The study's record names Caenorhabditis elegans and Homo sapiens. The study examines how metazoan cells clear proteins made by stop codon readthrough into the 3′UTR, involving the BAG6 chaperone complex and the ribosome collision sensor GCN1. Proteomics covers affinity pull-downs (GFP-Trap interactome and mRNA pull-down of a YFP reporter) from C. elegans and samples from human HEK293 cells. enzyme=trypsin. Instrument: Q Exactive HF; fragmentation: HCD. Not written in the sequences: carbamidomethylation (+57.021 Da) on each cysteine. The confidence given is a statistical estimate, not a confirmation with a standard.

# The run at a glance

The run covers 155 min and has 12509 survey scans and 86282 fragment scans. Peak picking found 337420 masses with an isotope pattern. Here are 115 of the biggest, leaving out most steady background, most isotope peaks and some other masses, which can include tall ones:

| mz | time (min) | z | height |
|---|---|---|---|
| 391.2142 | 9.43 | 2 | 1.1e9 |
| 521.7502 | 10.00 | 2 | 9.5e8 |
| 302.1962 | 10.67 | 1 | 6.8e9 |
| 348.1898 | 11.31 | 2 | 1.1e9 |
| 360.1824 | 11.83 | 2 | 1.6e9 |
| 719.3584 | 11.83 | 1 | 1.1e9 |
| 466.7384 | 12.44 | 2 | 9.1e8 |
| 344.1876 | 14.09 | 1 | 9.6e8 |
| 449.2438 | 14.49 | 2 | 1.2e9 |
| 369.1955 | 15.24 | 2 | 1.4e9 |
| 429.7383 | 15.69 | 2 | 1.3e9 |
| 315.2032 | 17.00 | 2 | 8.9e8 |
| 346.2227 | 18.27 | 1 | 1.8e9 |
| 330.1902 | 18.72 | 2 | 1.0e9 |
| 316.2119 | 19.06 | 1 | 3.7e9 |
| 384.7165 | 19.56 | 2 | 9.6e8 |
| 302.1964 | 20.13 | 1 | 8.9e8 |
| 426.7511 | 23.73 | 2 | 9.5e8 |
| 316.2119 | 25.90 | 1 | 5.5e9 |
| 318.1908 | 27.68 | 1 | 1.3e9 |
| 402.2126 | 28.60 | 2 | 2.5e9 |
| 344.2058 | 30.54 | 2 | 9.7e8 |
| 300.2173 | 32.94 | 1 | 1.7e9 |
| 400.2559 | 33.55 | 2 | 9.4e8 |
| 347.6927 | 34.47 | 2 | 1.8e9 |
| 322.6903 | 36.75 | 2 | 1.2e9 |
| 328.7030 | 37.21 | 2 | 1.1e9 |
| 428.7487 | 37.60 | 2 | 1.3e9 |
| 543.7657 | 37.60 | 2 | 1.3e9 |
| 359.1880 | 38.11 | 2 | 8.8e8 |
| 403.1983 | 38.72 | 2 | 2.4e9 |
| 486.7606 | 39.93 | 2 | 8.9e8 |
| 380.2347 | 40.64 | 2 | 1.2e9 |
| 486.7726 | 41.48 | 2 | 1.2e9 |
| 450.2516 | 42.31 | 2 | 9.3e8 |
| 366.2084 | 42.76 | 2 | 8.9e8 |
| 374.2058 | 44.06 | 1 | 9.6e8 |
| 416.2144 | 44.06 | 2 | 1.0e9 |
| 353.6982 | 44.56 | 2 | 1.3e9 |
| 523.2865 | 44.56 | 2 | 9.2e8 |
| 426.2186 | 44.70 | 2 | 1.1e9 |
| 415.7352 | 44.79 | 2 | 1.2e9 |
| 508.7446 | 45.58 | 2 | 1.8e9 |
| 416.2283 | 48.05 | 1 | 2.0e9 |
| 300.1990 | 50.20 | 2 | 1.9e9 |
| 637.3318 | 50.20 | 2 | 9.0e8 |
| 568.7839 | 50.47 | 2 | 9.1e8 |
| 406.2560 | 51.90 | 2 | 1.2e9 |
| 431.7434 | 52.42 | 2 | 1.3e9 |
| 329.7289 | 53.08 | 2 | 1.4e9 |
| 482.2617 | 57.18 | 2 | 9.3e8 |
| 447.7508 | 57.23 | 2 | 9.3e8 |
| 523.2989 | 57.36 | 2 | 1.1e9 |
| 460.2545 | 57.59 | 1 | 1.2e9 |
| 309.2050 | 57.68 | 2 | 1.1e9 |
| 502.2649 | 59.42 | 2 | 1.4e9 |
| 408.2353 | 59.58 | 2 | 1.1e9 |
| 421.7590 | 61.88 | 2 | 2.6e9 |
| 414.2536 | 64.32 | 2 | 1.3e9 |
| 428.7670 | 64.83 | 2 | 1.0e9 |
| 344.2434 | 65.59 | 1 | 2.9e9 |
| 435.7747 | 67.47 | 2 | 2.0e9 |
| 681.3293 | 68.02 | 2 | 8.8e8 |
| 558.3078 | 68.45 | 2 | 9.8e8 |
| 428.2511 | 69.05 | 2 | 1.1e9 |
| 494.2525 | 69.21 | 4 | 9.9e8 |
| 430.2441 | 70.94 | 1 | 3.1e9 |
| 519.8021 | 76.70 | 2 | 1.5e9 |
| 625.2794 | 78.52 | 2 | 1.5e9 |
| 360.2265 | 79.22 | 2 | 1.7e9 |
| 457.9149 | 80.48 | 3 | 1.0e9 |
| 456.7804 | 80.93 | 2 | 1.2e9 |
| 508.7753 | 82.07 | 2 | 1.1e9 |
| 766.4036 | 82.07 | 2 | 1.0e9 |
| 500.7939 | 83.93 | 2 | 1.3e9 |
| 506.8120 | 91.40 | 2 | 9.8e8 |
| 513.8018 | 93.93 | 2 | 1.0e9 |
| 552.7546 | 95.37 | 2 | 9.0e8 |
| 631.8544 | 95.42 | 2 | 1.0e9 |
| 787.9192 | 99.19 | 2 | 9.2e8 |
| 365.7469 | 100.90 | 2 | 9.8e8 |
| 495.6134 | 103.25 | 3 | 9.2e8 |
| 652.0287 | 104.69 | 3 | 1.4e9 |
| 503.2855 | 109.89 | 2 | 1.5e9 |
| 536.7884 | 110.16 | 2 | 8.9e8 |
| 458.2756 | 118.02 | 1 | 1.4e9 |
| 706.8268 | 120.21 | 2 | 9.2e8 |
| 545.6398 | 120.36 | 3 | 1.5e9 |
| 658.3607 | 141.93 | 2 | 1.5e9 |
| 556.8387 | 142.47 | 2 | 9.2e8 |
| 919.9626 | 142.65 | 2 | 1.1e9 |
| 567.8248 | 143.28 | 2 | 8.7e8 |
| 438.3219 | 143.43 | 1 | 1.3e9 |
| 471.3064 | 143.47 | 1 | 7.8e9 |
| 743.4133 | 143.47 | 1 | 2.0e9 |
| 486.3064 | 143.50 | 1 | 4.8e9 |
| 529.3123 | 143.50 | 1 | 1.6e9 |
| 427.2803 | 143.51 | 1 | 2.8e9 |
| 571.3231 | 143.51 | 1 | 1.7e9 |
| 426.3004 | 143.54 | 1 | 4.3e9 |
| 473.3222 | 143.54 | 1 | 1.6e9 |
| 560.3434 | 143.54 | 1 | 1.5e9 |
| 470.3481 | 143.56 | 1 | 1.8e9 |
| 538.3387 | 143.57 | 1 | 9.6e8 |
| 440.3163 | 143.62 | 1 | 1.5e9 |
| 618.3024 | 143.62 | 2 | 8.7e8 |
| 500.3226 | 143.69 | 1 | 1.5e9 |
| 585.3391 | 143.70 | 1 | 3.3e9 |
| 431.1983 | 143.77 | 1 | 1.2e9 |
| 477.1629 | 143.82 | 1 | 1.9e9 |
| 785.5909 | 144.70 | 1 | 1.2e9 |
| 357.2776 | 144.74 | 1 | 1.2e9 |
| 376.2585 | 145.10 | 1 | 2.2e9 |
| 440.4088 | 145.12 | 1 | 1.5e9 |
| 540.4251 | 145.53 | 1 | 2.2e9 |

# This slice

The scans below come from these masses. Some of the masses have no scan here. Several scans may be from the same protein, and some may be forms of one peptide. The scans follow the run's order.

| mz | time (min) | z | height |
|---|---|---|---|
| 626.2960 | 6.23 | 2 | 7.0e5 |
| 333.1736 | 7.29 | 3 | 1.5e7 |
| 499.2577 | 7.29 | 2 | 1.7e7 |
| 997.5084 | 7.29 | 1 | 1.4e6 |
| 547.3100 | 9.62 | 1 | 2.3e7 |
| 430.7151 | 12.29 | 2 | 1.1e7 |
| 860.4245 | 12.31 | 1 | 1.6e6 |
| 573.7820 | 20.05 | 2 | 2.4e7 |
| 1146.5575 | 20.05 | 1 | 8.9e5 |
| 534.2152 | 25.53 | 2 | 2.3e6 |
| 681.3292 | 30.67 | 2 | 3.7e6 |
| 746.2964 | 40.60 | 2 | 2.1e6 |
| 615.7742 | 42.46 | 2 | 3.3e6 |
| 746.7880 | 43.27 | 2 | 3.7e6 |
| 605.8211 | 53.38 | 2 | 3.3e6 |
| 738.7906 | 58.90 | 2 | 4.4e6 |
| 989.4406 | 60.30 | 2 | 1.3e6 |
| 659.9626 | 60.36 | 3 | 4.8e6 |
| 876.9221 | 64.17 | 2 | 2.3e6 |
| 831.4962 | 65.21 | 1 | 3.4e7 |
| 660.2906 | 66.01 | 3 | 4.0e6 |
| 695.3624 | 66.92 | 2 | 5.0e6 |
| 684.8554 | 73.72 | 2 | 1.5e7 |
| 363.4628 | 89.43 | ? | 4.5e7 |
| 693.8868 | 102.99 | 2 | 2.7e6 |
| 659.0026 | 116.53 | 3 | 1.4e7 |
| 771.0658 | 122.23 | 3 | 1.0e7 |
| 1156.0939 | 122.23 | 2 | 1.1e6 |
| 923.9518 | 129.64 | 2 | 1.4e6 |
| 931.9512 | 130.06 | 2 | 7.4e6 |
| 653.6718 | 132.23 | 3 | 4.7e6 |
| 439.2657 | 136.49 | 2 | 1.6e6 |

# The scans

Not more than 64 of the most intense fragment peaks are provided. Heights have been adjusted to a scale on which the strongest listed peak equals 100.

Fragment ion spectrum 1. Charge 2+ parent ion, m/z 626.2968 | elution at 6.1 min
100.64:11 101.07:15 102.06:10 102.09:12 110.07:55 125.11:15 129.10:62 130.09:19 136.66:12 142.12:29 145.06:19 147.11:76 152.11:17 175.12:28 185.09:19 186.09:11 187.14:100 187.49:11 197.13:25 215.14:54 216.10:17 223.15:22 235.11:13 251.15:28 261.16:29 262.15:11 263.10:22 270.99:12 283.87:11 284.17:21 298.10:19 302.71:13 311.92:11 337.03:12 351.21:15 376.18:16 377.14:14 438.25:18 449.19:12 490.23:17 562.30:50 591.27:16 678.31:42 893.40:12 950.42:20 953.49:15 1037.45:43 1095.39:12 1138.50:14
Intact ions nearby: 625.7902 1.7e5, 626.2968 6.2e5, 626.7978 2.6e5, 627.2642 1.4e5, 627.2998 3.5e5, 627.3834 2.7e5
Candidate: LTSGSQSTNDNK
Confidence: 99%
Source protein: La-related protein 1 (larp-1, D5MCN2)
Assigned peaks: 147.11 = y1; 261.16 = y2; 376.18 = y3; 490.23 = y4; 591.27 = y5; 678.31 = y6; 893.40 = y8; 950.42 = y9; 1037.45 = y10; 1138.50 = y11; 215.14 = b2; 129.10 = y1-H2O; 130.09 = y1-NH3; 197.13 = b2-H2O; 187.14 = a2; 145.06 = int SG; 216.10 = int SQ; 101.07 = imm(Q)

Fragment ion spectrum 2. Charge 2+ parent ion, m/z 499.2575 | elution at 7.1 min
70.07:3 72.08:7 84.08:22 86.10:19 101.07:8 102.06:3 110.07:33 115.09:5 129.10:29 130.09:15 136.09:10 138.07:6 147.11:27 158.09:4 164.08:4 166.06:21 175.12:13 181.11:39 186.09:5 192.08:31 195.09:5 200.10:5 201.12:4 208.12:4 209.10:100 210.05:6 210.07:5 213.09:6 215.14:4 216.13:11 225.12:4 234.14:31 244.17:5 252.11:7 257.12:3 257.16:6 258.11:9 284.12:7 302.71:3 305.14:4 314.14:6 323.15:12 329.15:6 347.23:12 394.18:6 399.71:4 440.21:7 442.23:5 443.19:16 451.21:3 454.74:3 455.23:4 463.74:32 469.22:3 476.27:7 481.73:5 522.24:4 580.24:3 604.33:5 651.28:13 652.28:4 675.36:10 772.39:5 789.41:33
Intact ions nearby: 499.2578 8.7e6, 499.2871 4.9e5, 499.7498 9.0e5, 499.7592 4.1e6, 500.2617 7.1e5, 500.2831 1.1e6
Candidate: AHNAQELSK
Confidence: 99%
Source protein: t-SNARE coiled-coil homology domain-containing protein (syx-7, O62236)
Assigned peaks: 147.11 = y1; 234.14 = y2; 347.23 = y3; 476.27 = y4; 604.33 = y5; 675.36 = y6; 789.41 = y7; 463.74 = y8++; 209.10 = b2; 323.15 = b3; 394.18 = b4; 522.24 = b5; 651.28 = b6; 129.10 = y1-H2O; 130.09 = y1-NH3; 216.13 = y2-H2O; 772.39 = y7-NH3; 454.74 = y8-H2O++; 455.23 = y8-NH3++; 305.14 = b3-H2O; 181.11 = a2; 158.09 = int NA-CO; 186.09 = int NA; 200.10 = int AQ; 201.12 = int LS; 252.11 = int HN; 258.11 = int QE; 314.14 = int NAQ; 329.15 = int AQE; 442.23 = int AQEL; 443.19 = int NAQE; 84.08 = imm(K-NH3); 86.10 = imm(L/I); 101.07 = imm(Q); 102.06 = imm(E); 110.07 = imm(H)

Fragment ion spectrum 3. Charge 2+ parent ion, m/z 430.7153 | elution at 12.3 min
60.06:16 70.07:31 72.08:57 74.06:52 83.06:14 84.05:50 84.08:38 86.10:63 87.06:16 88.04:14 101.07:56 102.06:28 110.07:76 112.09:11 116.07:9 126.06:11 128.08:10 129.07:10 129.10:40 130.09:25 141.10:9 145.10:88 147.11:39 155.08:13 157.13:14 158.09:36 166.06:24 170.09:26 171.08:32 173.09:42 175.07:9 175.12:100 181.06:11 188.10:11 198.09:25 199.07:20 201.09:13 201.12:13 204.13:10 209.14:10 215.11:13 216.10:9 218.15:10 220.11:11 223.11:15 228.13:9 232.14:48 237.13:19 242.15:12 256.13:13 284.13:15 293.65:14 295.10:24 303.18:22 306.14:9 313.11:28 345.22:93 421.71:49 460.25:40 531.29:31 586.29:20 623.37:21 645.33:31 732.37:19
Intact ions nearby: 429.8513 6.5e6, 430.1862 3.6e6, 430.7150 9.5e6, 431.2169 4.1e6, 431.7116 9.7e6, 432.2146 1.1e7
Candidate: QSNADLGR
Confidence: 99%
Source protein: t-SNARE coiled-coil homology domain-containing protein (vti-1, O18230)
Assigned peaks: 175.12 = y1; 232.14 = y2; 345.22 = y3; 460.25 = y4; 531.29 = y5; 645.33 = y6; 216.10 = b2; 158.09 = y1-NH3; 215.11 = y2-NH3; 198.09 = b2-H2O; 199.07 = b2-NH3; 313.11 = b3-NH3; 101.07 = a1; 188.10 = a2; 421.71 = parent-H2O++; 84.05 = imm(Q-NH3); 86.10 = imm(L/I); 87.06 = imm(N); 88.04 = imm(D); 112.09 = imm(R-NH3)

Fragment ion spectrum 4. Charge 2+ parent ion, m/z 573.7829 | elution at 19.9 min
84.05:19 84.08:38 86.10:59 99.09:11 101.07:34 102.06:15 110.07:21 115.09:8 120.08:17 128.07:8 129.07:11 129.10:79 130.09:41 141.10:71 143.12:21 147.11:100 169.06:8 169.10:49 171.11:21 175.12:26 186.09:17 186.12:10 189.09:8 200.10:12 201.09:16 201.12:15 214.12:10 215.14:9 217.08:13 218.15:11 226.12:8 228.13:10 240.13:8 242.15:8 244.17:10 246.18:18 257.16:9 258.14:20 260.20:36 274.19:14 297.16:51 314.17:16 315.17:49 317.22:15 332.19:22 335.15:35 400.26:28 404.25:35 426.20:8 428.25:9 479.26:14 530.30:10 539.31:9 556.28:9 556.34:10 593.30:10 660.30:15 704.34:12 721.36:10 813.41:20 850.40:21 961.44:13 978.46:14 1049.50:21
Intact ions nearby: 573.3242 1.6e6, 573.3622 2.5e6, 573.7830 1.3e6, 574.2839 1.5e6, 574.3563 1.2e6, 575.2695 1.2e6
Candidate: PAQEQNFGQK
Confidence: 99%
Source protein: ER membrane protein complex subunit 10 (CELE_Y43F8C.7, Q9XWP1)
Assigned peaks: 147.11 = y1; 332.19 = y3; 479.26 = y4; 593.30 = y5; 721.36 = y6; 850.40 = y7; 978.46 = y8; 1049.50 = y9; 169.10 = b2; 297.16 = b3; 426.20 = b4; 129.10 = y1-H2O; 130.09 = y1-NH3; 257.16 = y2-H2O; 258.14 = y2-NH3; 315.17 = y3-NH3; 704.34 = y6-NH3; 961.44 = y8-NH3; 141.10 = a2; 84.05 = imm(E-H2O); 84.08 = imm(K-NH3); 101.07 = imm(Q); 102.06 = imm(E); 120.08 = imm(F)

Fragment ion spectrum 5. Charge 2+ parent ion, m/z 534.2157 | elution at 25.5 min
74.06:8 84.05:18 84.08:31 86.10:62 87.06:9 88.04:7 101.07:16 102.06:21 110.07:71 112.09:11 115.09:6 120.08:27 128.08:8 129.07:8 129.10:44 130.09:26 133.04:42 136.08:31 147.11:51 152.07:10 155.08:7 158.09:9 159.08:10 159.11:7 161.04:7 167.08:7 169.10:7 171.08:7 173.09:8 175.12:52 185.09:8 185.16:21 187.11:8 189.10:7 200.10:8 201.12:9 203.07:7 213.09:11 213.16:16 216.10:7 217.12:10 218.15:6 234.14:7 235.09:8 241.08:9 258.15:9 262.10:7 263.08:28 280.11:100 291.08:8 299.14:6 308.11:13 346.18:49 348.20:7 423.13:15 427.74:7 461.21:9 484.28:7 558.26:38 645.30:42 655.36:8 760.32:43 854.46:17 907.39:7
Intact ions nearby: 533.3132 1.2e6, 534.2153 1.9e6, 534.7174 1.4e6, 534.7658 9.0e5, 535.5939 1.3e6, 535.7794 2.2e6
Candidate: CFDSPDGNR
Confidence: 99%
Source protein: Integrin beta pat-3 (pat-3, Q27874)
Assigned peaks: 175.12 = y1; 346.18 = y3; 461.21 = y4; 558.26 = y5; 645.30 = y6; 760.32 = y7; 907.39 = y8; 308.11 = b2; 423.13 = b3; 158.09 = y1-NH3; 133.04 = a1; 280.11 = a2; 87.06 = imm(N); 88.04 = imm(D); 112.09 = imm(R-NH3); 120.08 = imm(F)

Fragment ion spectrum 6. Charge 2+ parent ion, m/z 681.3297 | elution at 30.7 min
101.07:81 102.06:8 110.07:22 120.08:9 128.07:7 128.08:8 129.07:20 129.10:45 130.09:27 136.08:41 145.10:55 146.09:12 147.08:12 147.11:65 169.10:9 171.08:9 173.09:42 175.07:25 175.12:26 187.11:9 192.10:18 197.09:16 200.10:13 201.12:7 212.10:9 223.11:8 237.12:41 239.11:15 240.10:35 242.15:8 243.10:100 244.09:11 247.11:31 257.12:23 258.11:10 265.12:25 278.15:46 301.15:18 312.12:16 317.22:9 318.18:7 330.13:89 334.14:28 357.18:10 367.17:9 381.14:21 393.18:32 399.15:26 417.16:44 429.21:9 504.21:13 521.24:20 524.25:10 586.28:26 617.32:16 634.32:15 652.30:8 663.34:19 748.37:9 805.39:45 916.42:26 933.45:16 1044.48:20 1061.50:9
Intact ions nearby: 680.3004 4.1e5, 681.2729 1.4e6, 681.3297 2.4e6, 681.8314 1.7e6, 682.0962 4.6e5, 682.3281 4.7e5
Candidate: TAQQQGNLQDMK
Confidence: 99%
Source protein: t-SNARE coiled-coil homology domain-containing protein (syx-7, O62236)
Assigned peaks: 147.11 = y1; 278.15 = y2; 393.18 = y3; 521.24 = y4; 634.32 = y5; 748.37 = y6; 805.39 = y7; 933.45 = y8; 1061.50 = y9; 173.09 = b2; 301.15 = b3; 429.21 = b4; 129.10 = y1-H2O; 130.09 = y1-NH3; 504.21 = y4-NH3; 916.42 = y8-NH3; 1044.48 = y9-NH3; 586.28 = y10-H2O++; 145.10 = a2; 357.18 = int LQD; 101.07 = imm(Q)

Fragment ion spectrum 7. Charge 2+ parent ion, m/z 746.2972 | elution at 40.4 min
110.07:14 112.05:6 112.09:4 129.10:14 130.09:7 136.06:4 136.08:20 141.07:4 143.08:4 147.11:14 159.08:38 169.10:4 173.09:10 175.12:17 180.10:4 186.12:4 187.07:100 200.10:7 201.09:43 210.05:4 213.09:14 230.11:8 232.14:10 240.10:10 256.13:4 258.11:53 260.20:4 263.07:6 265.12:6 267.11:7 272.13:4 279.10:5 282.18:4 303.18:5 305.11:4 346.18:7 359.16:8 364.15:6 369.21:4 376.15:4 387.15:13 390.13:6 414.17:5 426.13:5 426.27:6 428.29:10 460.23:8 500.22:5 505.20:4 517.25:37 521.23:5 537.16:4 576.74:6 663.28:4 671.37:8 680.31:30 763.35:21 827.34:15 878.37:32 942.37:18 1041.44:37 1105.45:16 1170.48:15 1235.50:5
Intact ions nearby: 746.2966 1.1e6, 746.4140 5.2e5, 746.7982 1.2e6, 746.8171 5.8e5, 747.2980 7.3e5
Candidate: DAAEYDM(ox)YGNNGR
Confidence: 99%
Source protein: t-SNARE coiled-coil homology domain-containing protein (syx-7, O62236)
Assigned peaks: 175.12 = y1; 232.14 = y2; 346.18 = y3; 460.23 = y4; 517.25 = y5; 680.31 = y6; 827.34 = y7; 414.17 = y7++; 942.37 = y8; 1105.45 = y9; 187.07 = b2; 258.11 = b3; 387.15 = b4; 500.22 = y5-NH3; 663.28 = y6-NH3; 763.35 = y7-CH4SO; 878.37 = y8-CH4SO; 1041.44 = y9-CH4SO; 1170.48 = y10-CH4SO; 240.10 = b3-H2O; 159.08 = a2; 230.11 = a3; 359.16 = a4; 143.08 = int AA; 173.09 = int AE-CO; 201.09 = int AE; 263.07 = int DM(ox); 272.13 = int AAE; 279.10 = int YD; 364.15 = int AEY; 426.13 = int YDM(ox); 112.09 = imm(R-NH3); 136.08 = imm(Y)

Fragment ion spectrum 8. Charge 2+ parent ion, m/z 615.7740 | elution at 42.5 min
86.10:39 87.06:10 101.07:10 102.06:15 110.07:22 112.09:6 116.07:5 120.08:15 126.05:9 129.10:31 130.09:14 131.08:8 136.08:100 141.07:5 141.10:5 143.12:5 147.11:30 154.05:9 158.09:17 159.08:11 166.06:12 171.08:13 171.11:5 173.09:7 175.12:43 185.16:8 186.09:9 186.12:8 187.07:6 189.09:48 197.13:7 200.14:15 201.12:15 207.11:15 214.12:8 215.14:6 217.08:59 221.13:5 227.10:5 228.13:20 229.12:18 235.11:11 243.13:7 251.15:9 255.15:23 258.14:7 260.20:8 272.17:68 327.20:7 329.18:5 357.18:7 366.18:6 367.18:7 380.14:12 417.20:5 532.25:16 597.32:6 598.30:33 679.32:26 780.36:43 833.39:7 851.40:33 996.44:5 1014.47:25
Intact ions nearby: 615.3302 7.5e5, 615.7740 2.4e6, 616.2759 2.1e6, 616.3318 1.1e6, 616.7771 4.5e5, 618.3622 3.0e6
Candidate: SEYATFNNER
Confidence: 99%
Source protein: Integrin beta pat-3 (pat-3, Q27874)
Assigned peaks: 175.12 = y1; 532.25 = y4; 679.32 = y5; 780.36 = y6; 851.40 = y7; 1014.47 = y8; 217.08 = b2; 380.14 = b3; 158.09 = y1-NH3; 833.39 = y7-H2O; 417.20 = y7-H2O++; 189.09 = a2; 173.09 = int AT; 207.11 = int YA-CO; 235.11 = int YA; 87.06 = imm(N); 102.06 = imm(E); 112.09 = imm(R-NH3); 120.08 = imm(F); 136.08 = imm(Y)

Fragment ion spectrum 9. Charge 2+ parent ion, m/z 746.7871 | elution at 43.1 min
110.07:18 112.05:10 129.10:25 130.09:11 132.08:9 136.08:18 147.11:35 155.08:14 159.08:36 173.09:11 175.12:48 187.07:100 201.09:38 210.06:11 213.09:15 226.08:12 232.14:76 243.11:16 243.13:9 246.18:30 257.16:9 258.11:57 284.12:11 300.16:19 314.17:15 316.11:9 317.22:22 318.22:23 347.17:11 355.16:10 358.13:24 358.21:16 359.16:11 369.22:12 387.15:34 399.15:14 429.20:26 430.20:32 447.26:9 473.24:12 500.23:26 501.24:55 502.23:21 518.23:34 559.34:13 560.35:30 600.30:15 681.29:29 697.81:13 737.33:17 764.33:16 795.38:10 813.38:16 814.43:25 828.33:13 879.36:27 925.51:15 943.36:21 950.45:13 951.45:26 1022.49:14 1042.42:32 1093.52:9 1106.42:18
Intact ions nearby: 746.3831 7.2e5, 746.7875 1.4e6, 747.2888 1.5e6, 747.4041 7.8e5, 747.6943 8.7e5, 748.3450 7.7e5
Relative to scan 7, the neutral mass is about 0.98 Da heavier. Recurring here: that scan's b2, b3, b4, y1 and y2. Moved by the same mass: that scan's y3 to 347.17, y6 to 681.29, y7 to 828.33, y8 to 943.36, y9 to 1106.42.
Candidate: DAAEYDM(ox)YGNN(deam)GR
Confidence: 99%
Source protein: t-SNARE coiled-coil homology domain-containing protein (syx-7, O62236)
Assigned peaks: 175.12 = y1; 232.14 = y2; 347.17 = y3; 681.29 = y6; 828.33 = y7; 943.36 = y8; 1106.42 = y9; 187.07 = b2; 258.11 = b3; 387.15 = b4; 764.33 = y7-CH4SO; 879.36 = y8-CH4SO; 1042.42 = y9-CH4SO; 159.08 = a2; 359.16 = a4; 136.08 = imm(Y)

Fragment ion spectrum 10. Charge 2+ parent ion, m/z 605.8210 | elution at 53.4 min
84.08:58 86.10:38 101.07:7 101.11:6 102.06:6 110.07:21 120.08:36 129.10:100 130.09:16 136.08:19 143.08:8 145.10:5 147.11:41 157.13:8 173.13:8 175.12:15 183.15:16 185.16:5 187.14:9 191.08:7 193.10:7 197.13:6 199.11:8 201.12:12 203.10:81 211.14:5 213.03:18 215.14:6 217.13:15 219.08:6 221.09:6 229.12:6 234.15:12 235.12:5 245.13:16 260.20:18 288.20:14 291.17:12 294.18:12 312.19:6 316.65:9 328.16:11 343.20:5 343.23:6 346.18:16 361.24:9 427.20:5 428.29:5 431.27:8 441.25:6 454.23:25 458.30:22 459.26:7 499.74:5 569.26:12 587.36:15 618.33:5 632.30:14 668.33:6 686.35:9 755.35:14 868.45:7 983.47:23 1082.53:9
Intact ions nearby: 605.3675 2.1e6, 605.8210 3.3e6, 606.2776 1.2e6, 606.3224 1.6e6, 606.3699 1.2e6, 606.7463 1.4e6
Candidate: KVDISVDYGSK
Confidence: 99%
Source protein: La-related protein 1 (larp-1, D5MCN2)
Assigned peaks: 147.11 = y1; 234.15 = y2; 291.17 = y3; 454.23 = y4; 569.26 = y5; 668.33 = y6; 755.35 = y7; 868.45 = y8; 983.47 = y9; 343.20 = b3; 129.10 = y1-H2O; 130.09 = y1-NH3; 211.14 = b2-NH3; 101.11 = a1; 84.08 = imm(K-NH3); 86.10 = imm(L/I); 136.08 = imm(Y)

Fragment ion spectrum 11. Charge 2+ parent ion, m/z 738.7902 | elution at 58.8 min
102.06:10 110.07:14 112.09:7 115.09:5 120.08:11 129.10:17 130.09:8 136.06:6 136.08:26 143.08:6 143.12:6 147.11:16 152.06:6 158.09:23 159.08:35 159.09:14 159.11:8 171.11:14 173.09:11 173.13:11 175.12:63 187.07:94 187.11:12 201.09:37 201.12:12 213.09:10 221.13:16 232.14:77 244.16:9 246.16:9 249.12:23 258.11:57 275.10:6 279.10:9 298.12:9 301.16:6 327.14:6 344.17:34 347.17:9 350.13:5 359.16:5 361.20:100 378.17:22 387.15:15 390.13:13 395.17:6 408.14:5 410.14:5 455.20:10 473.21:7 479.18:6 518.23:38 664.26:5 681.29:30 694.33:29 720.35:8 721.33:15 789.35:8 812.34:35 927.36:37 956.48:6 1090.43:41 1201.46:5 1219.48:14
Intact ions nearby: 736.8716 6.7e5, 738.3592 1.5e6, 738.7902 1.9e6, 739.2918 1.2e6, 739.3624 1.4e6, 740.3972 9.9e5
Compared with scan 9, the neutral mass is about 15.99 Da lighter. Recurring here: that scan's b2, b3, b4, y1, y2, y3 and y6. Shifted by that mass: that scan's y7 to 812.34, y8 to 927.36, y9 to 1090.43.
Candidate: DAAEYDMYGNN(deam)GR
Confidence: 99%
Source protein: t-SNARE coiled-coil homology domain-containing protein (syx-7, O62236)
Assigned peaks: 175.12 = y1; 232.14 = y2; 347.17 = y3; 518.23 = y5; 681.29 = y6; 812.34 = y7; 927.36 = y8; 1090.43 = y9; 1219.48 = y10; 187.07 = b2; 258.11 = b3; 387.15 = b4; 158.09 = y1-NH3; 1201.46 = y10-H2O; 159.08 = a2; 359.16 = a4; 115.09 = int AA-CO; 143.08 = int AA; 173.09 = int AE-CO; 201.09 = int AE; 279.10 = int YD; 390.13 = int EYD-H2O; 408.14 = int EYD; 410.14 = int YDM; 479.18 = int AEYD; 102.06 = imm(E); 112.09 = imm(R-NH3); 136.08 = imm(Y)

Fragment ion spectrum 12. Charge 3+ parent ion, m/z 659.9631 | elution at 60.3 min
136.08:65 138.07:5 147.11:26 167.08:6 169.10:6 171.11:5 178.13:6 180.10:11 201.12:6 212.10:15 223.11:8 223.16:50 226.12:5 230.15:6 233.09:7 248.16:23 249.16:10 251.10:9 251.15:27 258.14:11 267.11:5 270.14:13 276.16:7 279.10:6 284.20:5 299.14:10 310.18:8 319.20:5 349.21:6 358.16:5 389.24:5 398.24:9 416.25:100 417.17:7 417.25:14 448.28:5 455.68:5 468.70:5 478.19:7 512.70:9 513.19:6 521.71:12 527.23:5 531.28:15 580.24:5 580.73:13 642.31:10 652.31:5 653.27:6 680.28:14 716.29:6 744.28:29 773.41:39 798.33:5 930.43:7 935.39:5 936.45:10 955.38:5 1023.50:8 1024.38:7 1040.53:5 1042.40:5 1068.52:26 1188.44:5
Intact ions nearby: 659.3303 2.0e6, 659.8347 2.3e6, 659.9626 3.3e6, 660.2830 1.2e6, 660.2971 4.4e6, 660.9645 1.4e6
Candidate: LM(ox)EHGCPNSYIEDPATK
Confidence: 99%
Source protein: Integrin beta pat-3 (pat-3, Q27874)
Assigned peaks: 147.11 = y1; 248.16 = y2; 319.20 = y3; 416.25 = y4; 531.28 = y5; 773.41 = y7; 1023.50 = y9; 527.23 = b4; 744.28 = b6; 955.38 = b8; 478.19 = b8++; 1042.40 = b9; 521.71 = b9++; 230.15 = y2-H2O; 398.24 = y4-H2O; 642.31 = y6-H2O; 680.28 = b6-CH4SO; 512.70 = b9-H2O++; 513.19 = b9-NH3++; 1188.44 = b10-NH3; 716.29 = a6; 169.10 = int PA; 212.10 = int PN; 223.11 = int SY-CO; 233.09 = int SY-H2O; 251.10 = int SY; 270.14 = int PAT; 299.14 = int PNS; 358.16 = int IED; 136.08 = imm(Y)

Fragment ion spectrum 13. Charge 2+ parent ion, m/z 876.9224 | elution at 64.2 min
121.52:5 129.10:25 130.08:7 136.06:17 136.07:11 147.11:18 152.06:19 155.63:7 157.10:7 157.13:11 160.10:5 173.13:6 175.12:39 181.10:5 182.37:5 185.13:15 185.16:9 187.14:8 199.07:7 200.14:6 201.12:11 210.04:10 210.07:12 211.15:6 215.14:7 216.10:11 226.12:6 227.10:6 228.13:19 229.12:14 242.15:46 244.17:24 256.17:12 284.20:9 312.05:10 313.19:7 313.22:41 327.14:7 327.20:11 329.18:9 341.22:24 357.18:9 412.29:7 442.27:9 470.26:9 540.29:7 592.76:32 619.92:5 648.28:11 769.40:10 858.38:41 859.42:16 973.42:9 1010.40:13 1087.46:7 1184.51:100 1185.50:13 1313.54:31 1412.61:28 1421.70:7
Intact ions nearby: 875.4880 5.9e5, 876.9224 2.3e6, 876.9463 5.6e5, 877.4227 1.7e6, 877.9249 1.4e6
Candidate: LAGVVEPNDGTCHLDR
Confidence: 99%
Source protein: Integrin beta pat-3 (pat-3, Q27874)
Assigned peaks: 175.12 = y1; 540.29 = y4; 973.42 = y8; 1087.46 = y9; 1184.51 = y10; 592.76 = y10++; 1313.54 = y11; 1412.61 = y12; 185.13 = b2; 242.15 = b3; 341.22 = b4; 648.28 = y11-H2O++; 157.13 = a2; 313.22 = a4; 129.10 = int GV-CO; 157.10 = int GV; 201.12 = int VE-CO; 227.10 = int EP; 228.13 = int AGV; 229.12 = int VE; 256.17 = int GVV; 327.20 = int AGVV

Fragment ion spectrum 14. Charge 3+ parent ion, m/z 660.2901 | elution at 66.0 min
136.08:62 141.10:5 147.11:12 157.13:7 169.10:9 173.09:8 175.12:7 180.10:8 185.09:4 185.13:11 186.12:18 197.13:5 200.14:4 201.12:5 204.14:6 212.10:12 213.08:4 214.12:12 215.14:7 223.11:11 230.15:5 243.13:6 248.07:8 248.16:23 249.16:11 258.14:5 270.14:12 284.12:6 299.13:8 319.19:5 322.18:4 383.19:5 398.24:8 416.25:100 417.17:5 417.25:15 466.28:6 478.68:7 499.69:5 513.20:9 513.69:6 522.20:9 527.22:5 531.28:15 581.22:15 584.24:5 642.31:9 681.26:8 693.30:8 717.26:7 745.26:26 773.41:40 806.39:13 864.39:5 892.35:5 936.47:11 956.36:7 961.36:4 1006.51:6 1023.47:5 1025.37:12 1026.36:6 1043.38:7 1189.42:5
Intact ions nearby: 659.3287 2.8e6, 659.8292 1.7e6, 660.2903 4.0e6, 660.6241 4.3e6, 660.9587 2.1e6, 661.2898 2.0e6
Candidate: LM(ox)EHGCPN(deam)SYIEDPATK
Confidence: 25%
Competing matches: LMEH(ox)GCPN(deam)SYIEDPATK (5%)
The site of the modification is ambiguous.
Source protein: Integrin beta pat-3 (pat-3, Q27874), if the peptide is right
Assigned peaks (best match): 147.11 = y1; 248.16 = y2; 319.19 = y3; 416.25 = y4; 531.28 = y5; 773.41 = y7; 936.47 = y8; 527.22 = b4; 584.24 = b5; 956.36 = b8; 478.68 = b8++; 1043.38 = b9; 522.20 = b9++; 230.15 = y2-H2O; 398.24 = y4-H2O; 642.31 = y6-H2O; 197.13 = b2-CH4SO; 1025.37 = b9-H2O; 1026.36 = b9-NH3; 513.20 = b9-H2O++; 513.69 = b9-NH3++; 1189.42 = b10-NH3; 141.10 = int PA-CO; 169.10 = int PA; 173.09 = int AT; 185.09 = int PN(deam)-CO; 213.08 = int PN(deam); 215.14 = int IE-CO; 243.13 = int IE; 270.14 = int PAT; 284.12 = int DPA; 136.08 = imm(Y)

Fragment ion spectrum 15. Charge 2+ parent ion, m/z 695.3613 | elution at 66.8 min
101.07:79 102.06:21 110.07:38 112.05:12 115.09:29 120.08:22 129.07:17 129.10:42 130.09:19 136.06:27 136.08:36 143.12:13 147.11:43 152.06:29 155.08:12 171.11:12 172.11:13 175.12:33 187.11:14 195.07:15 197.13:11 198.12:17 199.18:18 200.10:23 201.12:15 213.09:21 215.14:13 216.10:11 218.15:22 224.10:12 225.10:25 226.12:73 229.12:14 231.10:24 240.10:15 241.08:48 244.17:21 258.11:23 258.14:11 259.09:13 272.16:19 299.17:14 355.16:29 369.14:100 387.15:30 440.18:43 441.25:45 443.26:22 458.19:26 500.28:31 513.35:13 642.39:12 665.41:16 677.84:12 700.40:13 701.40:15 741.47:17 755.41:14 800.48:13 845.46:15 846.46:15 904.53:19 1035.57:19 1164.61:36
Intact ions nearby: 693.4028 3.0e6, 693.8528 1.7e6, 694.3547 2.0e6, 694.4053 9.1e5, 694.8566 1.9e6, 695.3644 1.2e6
Candidate: PQEMYVEIRPK
Confidence: 90%
Source protein: Integrin beta pat-3 (pat-3, Q27874)
Assigned peaks: 147.11 = y1; 244.17 = y2; 513.35 = y4; 642.39 = y5; 741.47 = y6; 904.53 = y7; 1035.57 = y8; 1164.61 = y9; 226.12 = b2; 355.16 = b3; 129.10 = y1-H2O; 130.09 = y1-NH3; 198.12 = a2; 101.07 = imm(Q); 102.06 = imm(E); 136.08 = imm(Y)

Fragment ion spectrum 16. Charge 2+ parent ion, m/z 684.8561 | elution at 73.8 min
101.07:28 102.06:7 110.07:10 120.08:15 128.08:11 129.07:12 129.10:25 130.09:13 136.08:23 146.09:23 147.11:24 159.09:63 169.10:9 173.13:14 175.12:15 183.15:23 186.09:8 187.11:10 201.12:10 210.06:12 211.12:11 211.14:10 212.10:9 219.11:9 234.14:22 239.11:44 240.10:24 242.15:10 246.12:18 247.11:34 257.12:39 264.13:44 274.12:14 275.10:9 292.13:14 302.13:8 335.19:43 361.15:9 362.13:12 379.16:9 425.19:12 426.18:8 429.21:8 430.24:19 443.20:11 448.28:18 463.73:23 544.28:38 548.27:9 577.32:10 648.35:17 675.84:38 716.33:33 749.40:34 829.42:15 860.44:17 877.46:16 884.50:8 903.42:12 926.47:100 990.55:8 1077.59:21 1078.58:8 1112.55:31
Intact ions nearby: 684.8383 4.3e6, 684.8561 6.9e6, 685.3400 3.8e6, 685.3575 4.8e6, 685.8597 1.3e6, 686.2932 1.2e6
Candidate: QYSLQTAEITSK
Confidence: 99%
Source protein: t-SNARE coiled-coil homology domain-containing protein (vti-1, O18230)
Assigned peaks: 147.11 = y1; 234.14 = y2; 335.19 = y3; 448.28 = y4; 577.32 = y5; 648.35 = y6; 749.40 = y7; 877.46 = y8; 990.55 = y9; 292.13 = b2; 379.16 = b3; 129.10 = y1-H2O; 130.09 = y1-NH3; 860.44 = y8-NH3; 274.12 = b2-H2O; 275.10 = b2-NH3; 361.15 = b3-H2O; 362.13 = b3-NH3; 903.42 = b8-H2O; 101.07 = a1; 264.13 = a2; 675.84 = parent-H2O++; 302.13 = int TAE; 102.06 = imm(E); 136.08 = imm(Y)
Likely co-fragmented peptide: QQWPIGDNPSAR (2+, m/z 684.84): 175.12 = y1; 257.12 = b2; 430.24 = y4; 443.20 = b3; 544.28 = y5; 716.33 = y7; 829.42 = y8; 926.47 = y9; 1112.55 = y10

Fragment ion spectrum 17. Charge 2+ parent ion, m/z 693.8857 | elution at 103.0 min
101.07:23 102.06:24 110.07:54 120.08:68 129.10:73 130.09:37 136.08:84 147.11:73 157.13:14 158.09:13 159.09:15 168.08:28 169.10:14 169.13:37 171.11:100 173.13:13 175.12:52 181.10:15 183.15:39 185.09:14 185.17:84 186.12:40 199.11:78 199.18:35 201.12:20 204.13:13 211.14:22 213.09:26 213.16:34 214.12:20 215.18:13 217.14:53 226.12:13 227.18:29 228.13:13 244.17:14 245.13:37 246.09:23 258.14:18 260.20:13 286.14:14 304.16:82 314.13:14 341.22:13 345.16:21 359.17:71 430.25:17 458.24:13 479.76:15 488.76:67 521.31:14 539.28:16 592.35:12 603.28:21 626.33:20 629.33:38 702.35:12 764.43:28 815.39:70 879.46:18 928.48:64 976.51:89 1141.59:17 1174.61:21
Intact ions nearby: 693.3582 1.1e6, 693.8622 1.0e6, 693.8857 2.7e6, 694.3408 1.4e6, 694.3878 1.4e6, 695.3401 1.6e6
Candidate: VLPTPDTAAFVQK
Confidence: 99%
Source protein: ER membrane protein complex subunit 10 (CELE_Y43F8C.7, Q9XWP1)
Assigned peaks: 147.11 = y1; 521.31 = y4; 592.35 = y5; 764.43 = y7; 879.46 = y8; 976.51 = y9; 488.76 = y9++; 539.28 = y10++; 1174.61 = y11; 213.16 = b2; 129.10 = y1-H2O; 130.09 = y1-NH3; 258.14 = y2-NH3; 479.76 = y9-H2O++; 185.17 = a2; 314.13 = int TPD; 603.28 = int PDTAAF; 101.07 = imm(Q); 120.08 = imm(F)

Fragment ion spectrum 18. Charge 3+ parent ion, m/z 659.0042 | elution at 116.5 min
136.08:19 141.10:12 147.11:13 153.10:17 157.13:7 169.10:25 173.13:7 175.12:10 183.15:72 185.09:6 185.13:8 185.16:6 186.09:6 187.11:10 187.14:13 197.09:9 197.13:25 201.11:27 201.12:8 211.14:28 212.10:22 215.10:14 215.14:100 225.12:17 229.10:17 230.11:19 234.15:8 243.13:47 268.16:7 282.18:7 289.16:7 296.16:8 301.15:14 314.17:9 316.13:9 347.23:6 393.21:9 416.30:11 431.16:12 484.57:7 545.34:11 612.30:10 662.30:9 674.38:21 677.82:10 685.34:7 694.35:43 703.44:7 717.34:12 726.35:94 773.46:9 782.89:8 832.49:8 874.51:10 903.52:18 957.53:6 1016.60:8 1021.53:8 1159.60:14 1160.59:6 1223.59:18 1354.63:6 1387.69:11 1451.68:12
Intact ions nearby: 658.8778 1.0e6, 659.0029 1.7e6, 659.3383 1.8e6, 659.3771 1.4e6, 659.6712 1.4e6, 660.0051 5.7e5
Candidate: ELAPLPMSDM(ox)TVEELRK
Confidence: 99%
Source protein: Protein vem-1 (vem-1, Q7YZW5)
Assigned peaks: 147.11 = y1; 416.30 = y3; 545.34 = y4; 674.38 = y5; 773.46 = y6; 874.51 = y7; 1021.53 = y8; 1223.59 = y10; 612.30 = y10++; 1354.63 = y11; 677.82 = y11++; 1451.68 = y12; 726.35 = y12++; 782.89 = y13++; 243.13 = b2; 314.17 = b3; 1387.69 = y12-CH4SO; 694.35 = y12-CH4SO++; 717.34 = y12-H2O++; 225.12 = b2-H2O; 296.16 = b3-H2O; 393.21 = b4-H2O; 215.14 = a2; 141.10 = int AP-CO; 157.13 = int LA-CO; 169.10 = int AP; 173.13 = int TV-CO; 183.15 = int PL-CO; 185.13 = int LA; 201.11 = int PM-CO; 201.12 = int TV; 211.14 = int PL; 229.10 = int PM; 282.18 = int LAP; 316.13 = int PMS; 431.16 = int PMSD
Likely co-fragmented peptide: ASAALAEAATIISK (2+, m/z 658.88): 230.11 = b3; 234.15 = y2; 301.15 = b4; 347.23 = y3; 903.52 = y9; 1016.60 = y10

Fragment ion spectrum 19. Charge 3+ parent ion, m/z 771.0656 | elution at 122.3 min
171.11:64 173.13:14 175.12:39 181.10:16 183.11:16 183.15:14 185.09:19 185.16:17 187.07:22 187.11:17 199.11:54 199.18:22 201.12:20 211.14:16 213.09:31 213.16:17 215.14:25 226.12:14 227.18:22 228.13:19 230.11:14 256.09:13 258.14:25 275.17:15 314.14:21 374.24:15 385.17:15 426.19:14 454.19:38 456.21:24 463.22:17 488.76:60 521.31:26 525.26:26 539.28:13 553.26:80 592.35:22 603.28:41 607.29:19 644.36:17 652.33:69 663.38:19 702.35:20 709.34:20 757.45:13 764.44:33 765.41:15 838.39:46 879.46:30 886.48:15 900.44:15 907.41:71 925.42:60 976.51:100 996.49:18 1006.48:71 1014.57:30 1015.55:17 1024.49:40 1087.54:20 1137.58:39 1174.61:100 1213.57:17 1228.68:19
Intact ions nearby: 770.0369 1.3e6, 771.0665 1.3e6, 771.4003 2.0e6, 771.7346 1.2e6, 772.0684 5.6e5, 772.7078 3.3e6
Against scan 17, this peptide measures about 924.42 Da heavier. Recurring here: scan 17's y4, y5, y7, y8, y9, y9++, y10++ and y11. Shifted by that mass: scan 17's b2 to 1137.58 (b11 here).
Candidate: GVCHVVGESVLPTPDTAAFVQK
Confidence: 99%
Source protein: ER membrane protein complex subunit 10 (CELE_Y43F8C.7, Q9XWP1)
Assigned peaks: 275.17 = y2; 374.24 = y3; 521.31 = y4; 592.35 = y5; 663.38 = y6; 764.44 = y7; 879.46 = y8; 976.51 = y9; 488.76 = y9++; 539.28 = y10++; 1174.61 = y11; 644.36 = y12++; 454.19 = b4; 553.26 = b5; 652.33 = b6; 709.34 = b7; 838.39 = b8; 925.42 = b9; 463.22 = b9++; 1024.49 = b10; 1137.58 = b11; 258.14 = y2-NH3; 907.41 = b9-H2O; 1006.48 = b10-H2O; 426.19 = a4; 525.26 = a5; 996.49 = a10; 171.11 = int PT-CO; 181.10 = int PT-H2O; 183.15 = int LP-CO; 185.09 = int PD-CO; 185.16 = int VL-CO; 187.07 = int GE; 187.11 = int SV; 199.11 = int PT; 211.14 = int LP; 213.09 = int PD; 213.16 = int VL; 228.13 = int VQ; 314.14 = int TPD; 385.17 = int PDTA; 456.21 = int PDTAA; 603.28 = int PDTAAF

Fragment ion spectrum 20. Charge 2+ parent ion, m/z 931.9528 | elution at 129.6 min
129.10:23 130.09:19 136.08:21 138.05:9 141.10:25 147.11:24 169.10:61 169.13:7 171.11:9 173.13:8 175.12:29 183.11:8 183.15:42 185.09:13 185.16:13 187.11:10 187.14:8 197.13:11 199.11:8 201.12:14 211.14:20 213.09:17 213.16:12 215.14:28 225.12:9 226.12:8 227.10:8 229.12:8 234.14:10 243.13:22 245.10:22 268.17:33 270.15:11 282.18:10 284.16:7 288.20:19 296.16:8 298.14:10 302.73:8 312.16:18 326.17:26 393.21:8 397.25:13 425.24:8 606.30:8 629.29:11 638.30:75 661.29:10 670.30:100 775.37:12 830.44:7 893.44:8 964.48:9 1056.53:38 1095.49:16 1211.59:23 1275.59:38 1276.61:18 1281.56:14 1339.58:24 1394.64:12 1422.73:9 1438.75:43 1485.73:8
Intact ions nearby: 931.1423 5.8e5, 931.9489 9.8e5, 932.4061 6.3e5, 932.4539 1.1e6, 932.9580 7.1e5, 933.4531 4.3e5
Compared with scan 18, this peptide measures about 112.10 Da lighter. The peaks in common include that scan's b2. Shifted by that mass, divided by the ion's charge: scan 18's y12 to 1339.58 (y11 here), y12++ to 670.30 (y11++ here).
Candidate: ELAPLPM(ox)SDM(ox)TVEELR
Confidence: 90%
Source protein: Protein vem-1 (vem-1, Q7YZW5)
Assigned peaks: 175.12 = y1; 288.20 = y2; 893.44 = y7; 1095.49 = y9; 1339.58 = y11; 670.30 = y11++; 775.37 = y13++; 243.13 = b2; 1275.59 = y11-CH4SO; 638.30 = y11-CH4SO++; 661.29 = y11-H2O++; 1485.73 = y13-CH4SO; 225.12 = b2-H2O; 296.16 = b3-H2O; 393.21 = b4-H2O; 215.14 = a2; 282.18 = int LAP
Likely co-fragmented peptide: LPDVPATLPEAPSGELTR (2+, m/z 932.00): 211.14 = b2; 326.17 = b3; 425.24 = b4; 830.44 = y8; 1056.53 = y10; 1438.75 = y14

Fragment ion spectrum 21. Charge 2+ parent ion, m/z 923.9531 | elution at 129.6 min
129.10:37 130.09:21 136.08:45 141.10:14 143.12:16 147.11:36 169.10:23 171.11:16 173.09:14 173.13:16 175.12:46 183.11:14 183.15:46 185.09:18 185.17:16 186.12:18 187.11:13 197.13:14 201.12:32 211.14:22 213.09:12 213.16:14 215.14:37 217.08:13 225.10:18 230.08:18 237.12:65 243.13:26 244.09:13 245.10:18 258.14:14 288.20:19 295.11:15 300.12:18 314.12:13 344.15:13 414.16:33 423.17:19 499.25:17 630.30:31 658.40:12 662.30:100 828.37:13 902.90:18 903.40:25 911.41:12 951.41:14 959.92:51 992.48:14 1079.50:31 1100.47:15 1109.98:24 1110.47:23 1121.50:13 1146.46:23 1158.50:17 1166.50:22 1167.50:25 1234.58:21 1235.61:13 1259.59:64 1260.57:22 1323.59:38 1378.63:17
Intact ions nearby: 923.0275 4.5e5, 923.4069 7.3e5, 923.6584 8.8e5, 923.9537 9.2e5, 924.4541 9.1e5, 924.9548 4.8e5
Against scan 20, this peptide measures about 16.00 Da lighter. Recurring here: that scan's b2, y1 and y2. Shifted by that mass, divided by the ion's charge: scan 20's y9 to 1079.50, y11 to 1323.59, y11++ to 662.30.
Candidate: ELAPLPM(ox)SDMTVEELR
Confidence: 90%
Source protein: Protein vem-1 (vem-1, Q7YZW5)
Assigned peaks: 175.12 = y1; 288.20 = y2; 992.48 = y8; 1079.50 = y9; 1323.59 = y11; 662.30 = y11++; 243.13 = b2; 1259.59 = y11-CH4SO; 630.30 = y11-CH4SO++; 215.14 = a2

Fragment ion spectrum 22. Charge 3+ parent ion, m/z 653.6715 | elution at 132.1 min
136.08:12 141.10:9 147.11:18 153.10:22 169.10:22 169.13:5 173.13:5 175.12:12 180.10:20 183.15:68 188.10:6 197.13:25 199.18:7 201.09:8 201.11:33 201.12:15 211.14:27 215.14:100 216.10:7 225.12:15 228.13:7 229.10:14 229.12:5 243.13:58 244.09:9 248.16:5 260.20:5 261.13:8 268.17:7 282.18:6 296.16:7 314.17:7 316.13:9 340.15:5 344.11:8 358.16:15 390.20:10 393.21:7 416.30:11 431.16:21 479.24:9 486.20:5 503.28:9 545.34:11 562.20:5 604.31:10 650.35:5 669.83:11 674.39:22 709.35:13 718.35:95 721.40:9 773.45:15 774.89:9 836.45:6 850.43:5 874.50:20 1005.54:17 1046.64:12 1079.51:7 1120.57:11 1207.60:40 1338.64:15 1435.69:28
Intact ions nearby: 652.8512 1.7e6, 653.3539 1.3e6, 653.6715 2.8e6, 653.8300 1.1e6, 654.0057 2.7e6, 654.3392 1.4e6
Compared with scan 18, the neutral mass is about 16.00 Da lighter. Shared peaks include that scan's b2, b3, y1, y3, y4, y5, y6 and y7. Moved by the same mass, divided by the ion's charge: that scan's y8 to 1005.54, y10 to 1207.60, y10++ to 604.31, y11 to 1338.64, y11++ to 669.83.
Candidate: ELAPLPMSDMTVEELRK
Confidence: 99%
Source protein: Protein vem-1 (vem-1, Q7YZW5)
Assigned peaks: 147.11 = y1; 416.30 = y3; 545.34 = y4; 674.39 = y5; 773.45 = y6; 874.50 = y7; 1005.54 = y8; 1120.57 = y9; 1207.60 = y10; 604.31 = y10++; 1338.64 = y11; 669.83 = y11++; 1435.69 = y12; 718.35 = y12++; 774.89 = y13++; 243.13 = b2; 314.17 = b3; 709.35 = y12-H2O++; 850.43 = y15-NH3++; 225.12 = b2-H2O; 296.16 = b3-H2O; 393.21 = b4-H2O; 215.14 = a2; 141.10 = int AP-CO; 169.10 = int AP; 173.13 = int TV-CO; 183.15 = int PL-CO; 201.11 = int PM-CO; 201.12 = int TV; 211.14 = int PL; 229.10 = int PM; 229.12 = int VE; 282.18 = int LAP; 316.13 = int PMS; 340.15 = int VEE-H2O; 358.16 = int VEE; 431.16 = int PMSD; 562.20 = int PMSDM

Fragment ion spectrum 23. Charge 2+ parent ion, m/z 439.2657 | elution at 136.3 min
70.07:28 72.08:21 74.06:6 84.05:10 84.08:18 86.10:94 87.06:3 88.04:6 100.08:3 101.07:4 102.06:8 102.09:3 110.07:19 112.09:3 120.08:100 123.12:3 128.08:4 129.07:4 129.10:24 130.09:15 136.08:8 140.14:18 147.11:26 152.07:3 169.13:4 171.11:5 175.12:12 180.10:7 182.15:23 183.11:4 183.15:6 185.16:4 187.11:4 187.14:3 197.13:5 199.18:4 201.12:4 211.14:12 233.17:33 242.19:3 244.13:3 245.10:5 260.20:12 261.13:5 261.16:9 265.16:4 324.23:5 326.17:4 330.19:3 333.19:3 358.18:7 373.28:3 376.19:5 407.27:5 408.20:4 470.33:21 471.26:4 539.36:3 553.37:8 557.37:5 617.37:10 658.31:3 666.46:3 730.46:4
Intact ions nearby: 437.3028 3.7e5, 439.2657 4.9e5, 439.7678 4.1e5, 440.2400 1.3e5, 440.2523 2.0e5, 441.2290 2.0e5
Candidate: FLM(ox)PLLK
Confidence: 99%
Source protein: CID domain-containing protein (nrd-1, O01864)
Assigned peaks: 147.11 = y1; 260.20 = y2; 373.28 = y3; 470.33 = y4; 617.37 = y5; 730.46 = y6; 261.16 = b2; 408.20 = b3; 129.10 = y1-H2O; 130.09 = y1-NH3; 242.19 = y2-H2O; 553.37 = y5-CH4SO; 666.46 = y6-CH4SO; 233.17 = a2; 407.27 = parent-CH4SO++; 183.15 = int PL-CO; 211.14 = int PL; 245.10 = int M(ox)P; 261.13 = int LM(ox); 324.23 = int PLL; 358.18 = int LM(ox)P; 471.26 = int LM(ox)PL; 70.07 = imm(P); 84.08 = imm(K-NH3); 86.10 = imm(L/I); 120.08 = imm(F)

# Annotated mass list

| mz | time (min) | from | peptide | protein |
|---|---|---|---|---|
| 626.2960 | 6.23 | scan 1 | LTSGSQSTNDNK | larp-1 |
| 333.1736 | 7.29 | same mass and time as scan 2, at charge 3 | AHNAQELSK | syx-7 |
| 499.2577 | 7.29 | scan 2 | AHNAQELSK | syx-7 |
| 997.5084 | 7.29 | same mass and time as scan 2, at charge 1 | AHNAQELSK | syx-7 |
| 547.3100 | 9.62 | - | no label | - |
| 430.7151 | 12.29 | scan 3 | QSNADLGR | vti-1 |
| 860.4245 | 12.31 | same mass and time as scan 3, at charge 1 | QSNADLGR | vti-1 |
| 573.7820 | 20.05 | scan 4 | PAQEQNFGQK | ER membrane protein complex subunit 10 (Q9XWP1) |
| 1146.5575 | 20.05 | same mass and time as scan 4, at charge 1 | PAQEQNFGQK | ER membrane protein complex subunit 10 (Q9XWP1) |
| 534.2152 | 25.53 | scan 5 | CFDSPDGNR | pat-3 |
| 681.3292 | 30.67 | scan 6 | TAQQQGNLQDMK | syx-7 |
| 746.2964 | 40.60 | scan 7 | DAAEYDM(ox)YGNNGR | syx-7 |
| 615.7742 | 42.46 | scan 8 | SEYATFNNER | pat-3 |
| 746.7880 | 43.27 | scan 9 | DAAEYDM(ox)YGNN(deam)GR | syx-7 |
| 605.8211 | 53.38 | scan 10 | KVDISVDYGSK | larp-1 |
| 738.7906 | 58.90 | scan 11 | DAAEYDMYGNN(deam)GR | syx-7 |
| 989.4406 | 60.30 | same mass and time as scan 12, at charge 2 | LM(ox)EHGCPNSYIEDPATK | pat-3 |
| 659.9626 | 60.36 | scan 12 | LM(ox)EHGCPNSYIEDPATK | pat-3 |
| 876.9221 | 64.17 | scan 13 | LAGVVEPNDGTCHLDR | pat-3 |
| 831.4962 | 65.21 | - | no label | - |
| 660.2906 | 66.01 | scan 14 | LM(ox)EHGCPN(deam)SYIEDPATK (only a guess) | pat-3, if the peptide is right |
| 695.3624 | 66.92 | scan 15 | PQEMYVEIRPK | pat-3 |
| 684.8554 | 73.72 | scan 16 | QYSLQTAEITSK | vti-1 |
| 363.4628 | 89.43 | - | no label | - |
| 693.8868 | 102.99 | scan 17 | VLPTPDTAAFVQK | ER membrane protein complex subunit 10 (Q9XWP1) |
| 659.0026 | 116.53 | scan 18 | ELAPLPMSDM(ox)TVEELRK | vem-1 |
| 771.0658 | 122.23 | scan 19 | GVCHVVGESVLPTPDTAAFVQK | ER membrane protein complex subunit 10 (Q9XWP1) |
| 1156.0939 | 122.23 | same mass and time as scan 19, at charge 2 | GVCHVVGESVLPTPDTAAFVQK | ER membrane protein complex subunit 10 (Q9XWP1) |
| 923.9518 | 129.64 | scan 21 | ELAPLPM(ox)SDMTVEELR | vem-1 |
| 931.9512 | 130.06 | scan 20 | ELAPLPM(ox)SDM(ox)TVEELR | vem-1 |
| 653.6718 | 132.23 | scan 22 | ELAPLPMSDMTVEELRK | vem-1 |
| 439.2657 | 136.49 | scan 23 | FLM(ox)PLLK | nrd-1 |

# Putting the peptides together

- Scans 1 and 10: 2 peptides of La-related protein 1 (larp-1, D5MCN2). These scans cover residues 264-274 and 727-738 of its 1150 residues.
- Scans 2, 6, 7, 9 and 11: 3 peptides of t-SNARE coiled-coil homology domain-containing protein (syx-7, O62236). These scans cover residues 54-62, 126-138 and 146-157 of its 248 residues.
- Scans 3 and 16: 2 peptides of t-SNARE coiled-coil homology domain-containing protein (vti-1, O18230). These scans cover residues 17-28 and 179-186 of its 224 residues.
- Scans 4, 17 and 19: 3 peptides of ER membrane protein complex subunit 10 (CELE_Y43F8C.7, Q9XWP1). These scans cover residues 58-67 and 164-185 of its 236 residues.
- Scans 5, 8, 12, 13 and 15: 5 peptides of Integrin beta pat-3 (pat-3, Q27874). These scans cover residues 83-99, 125-135, 298-313, 630-638 and 770-779 of its 809 residues. Scan 14 may belong here too.
- Scans 18, 20, 21 and 22: 2 peptides of Protein vem-1 (vem-1, Q7YZW5). These scans cover residues 41-57 of its 183 residues.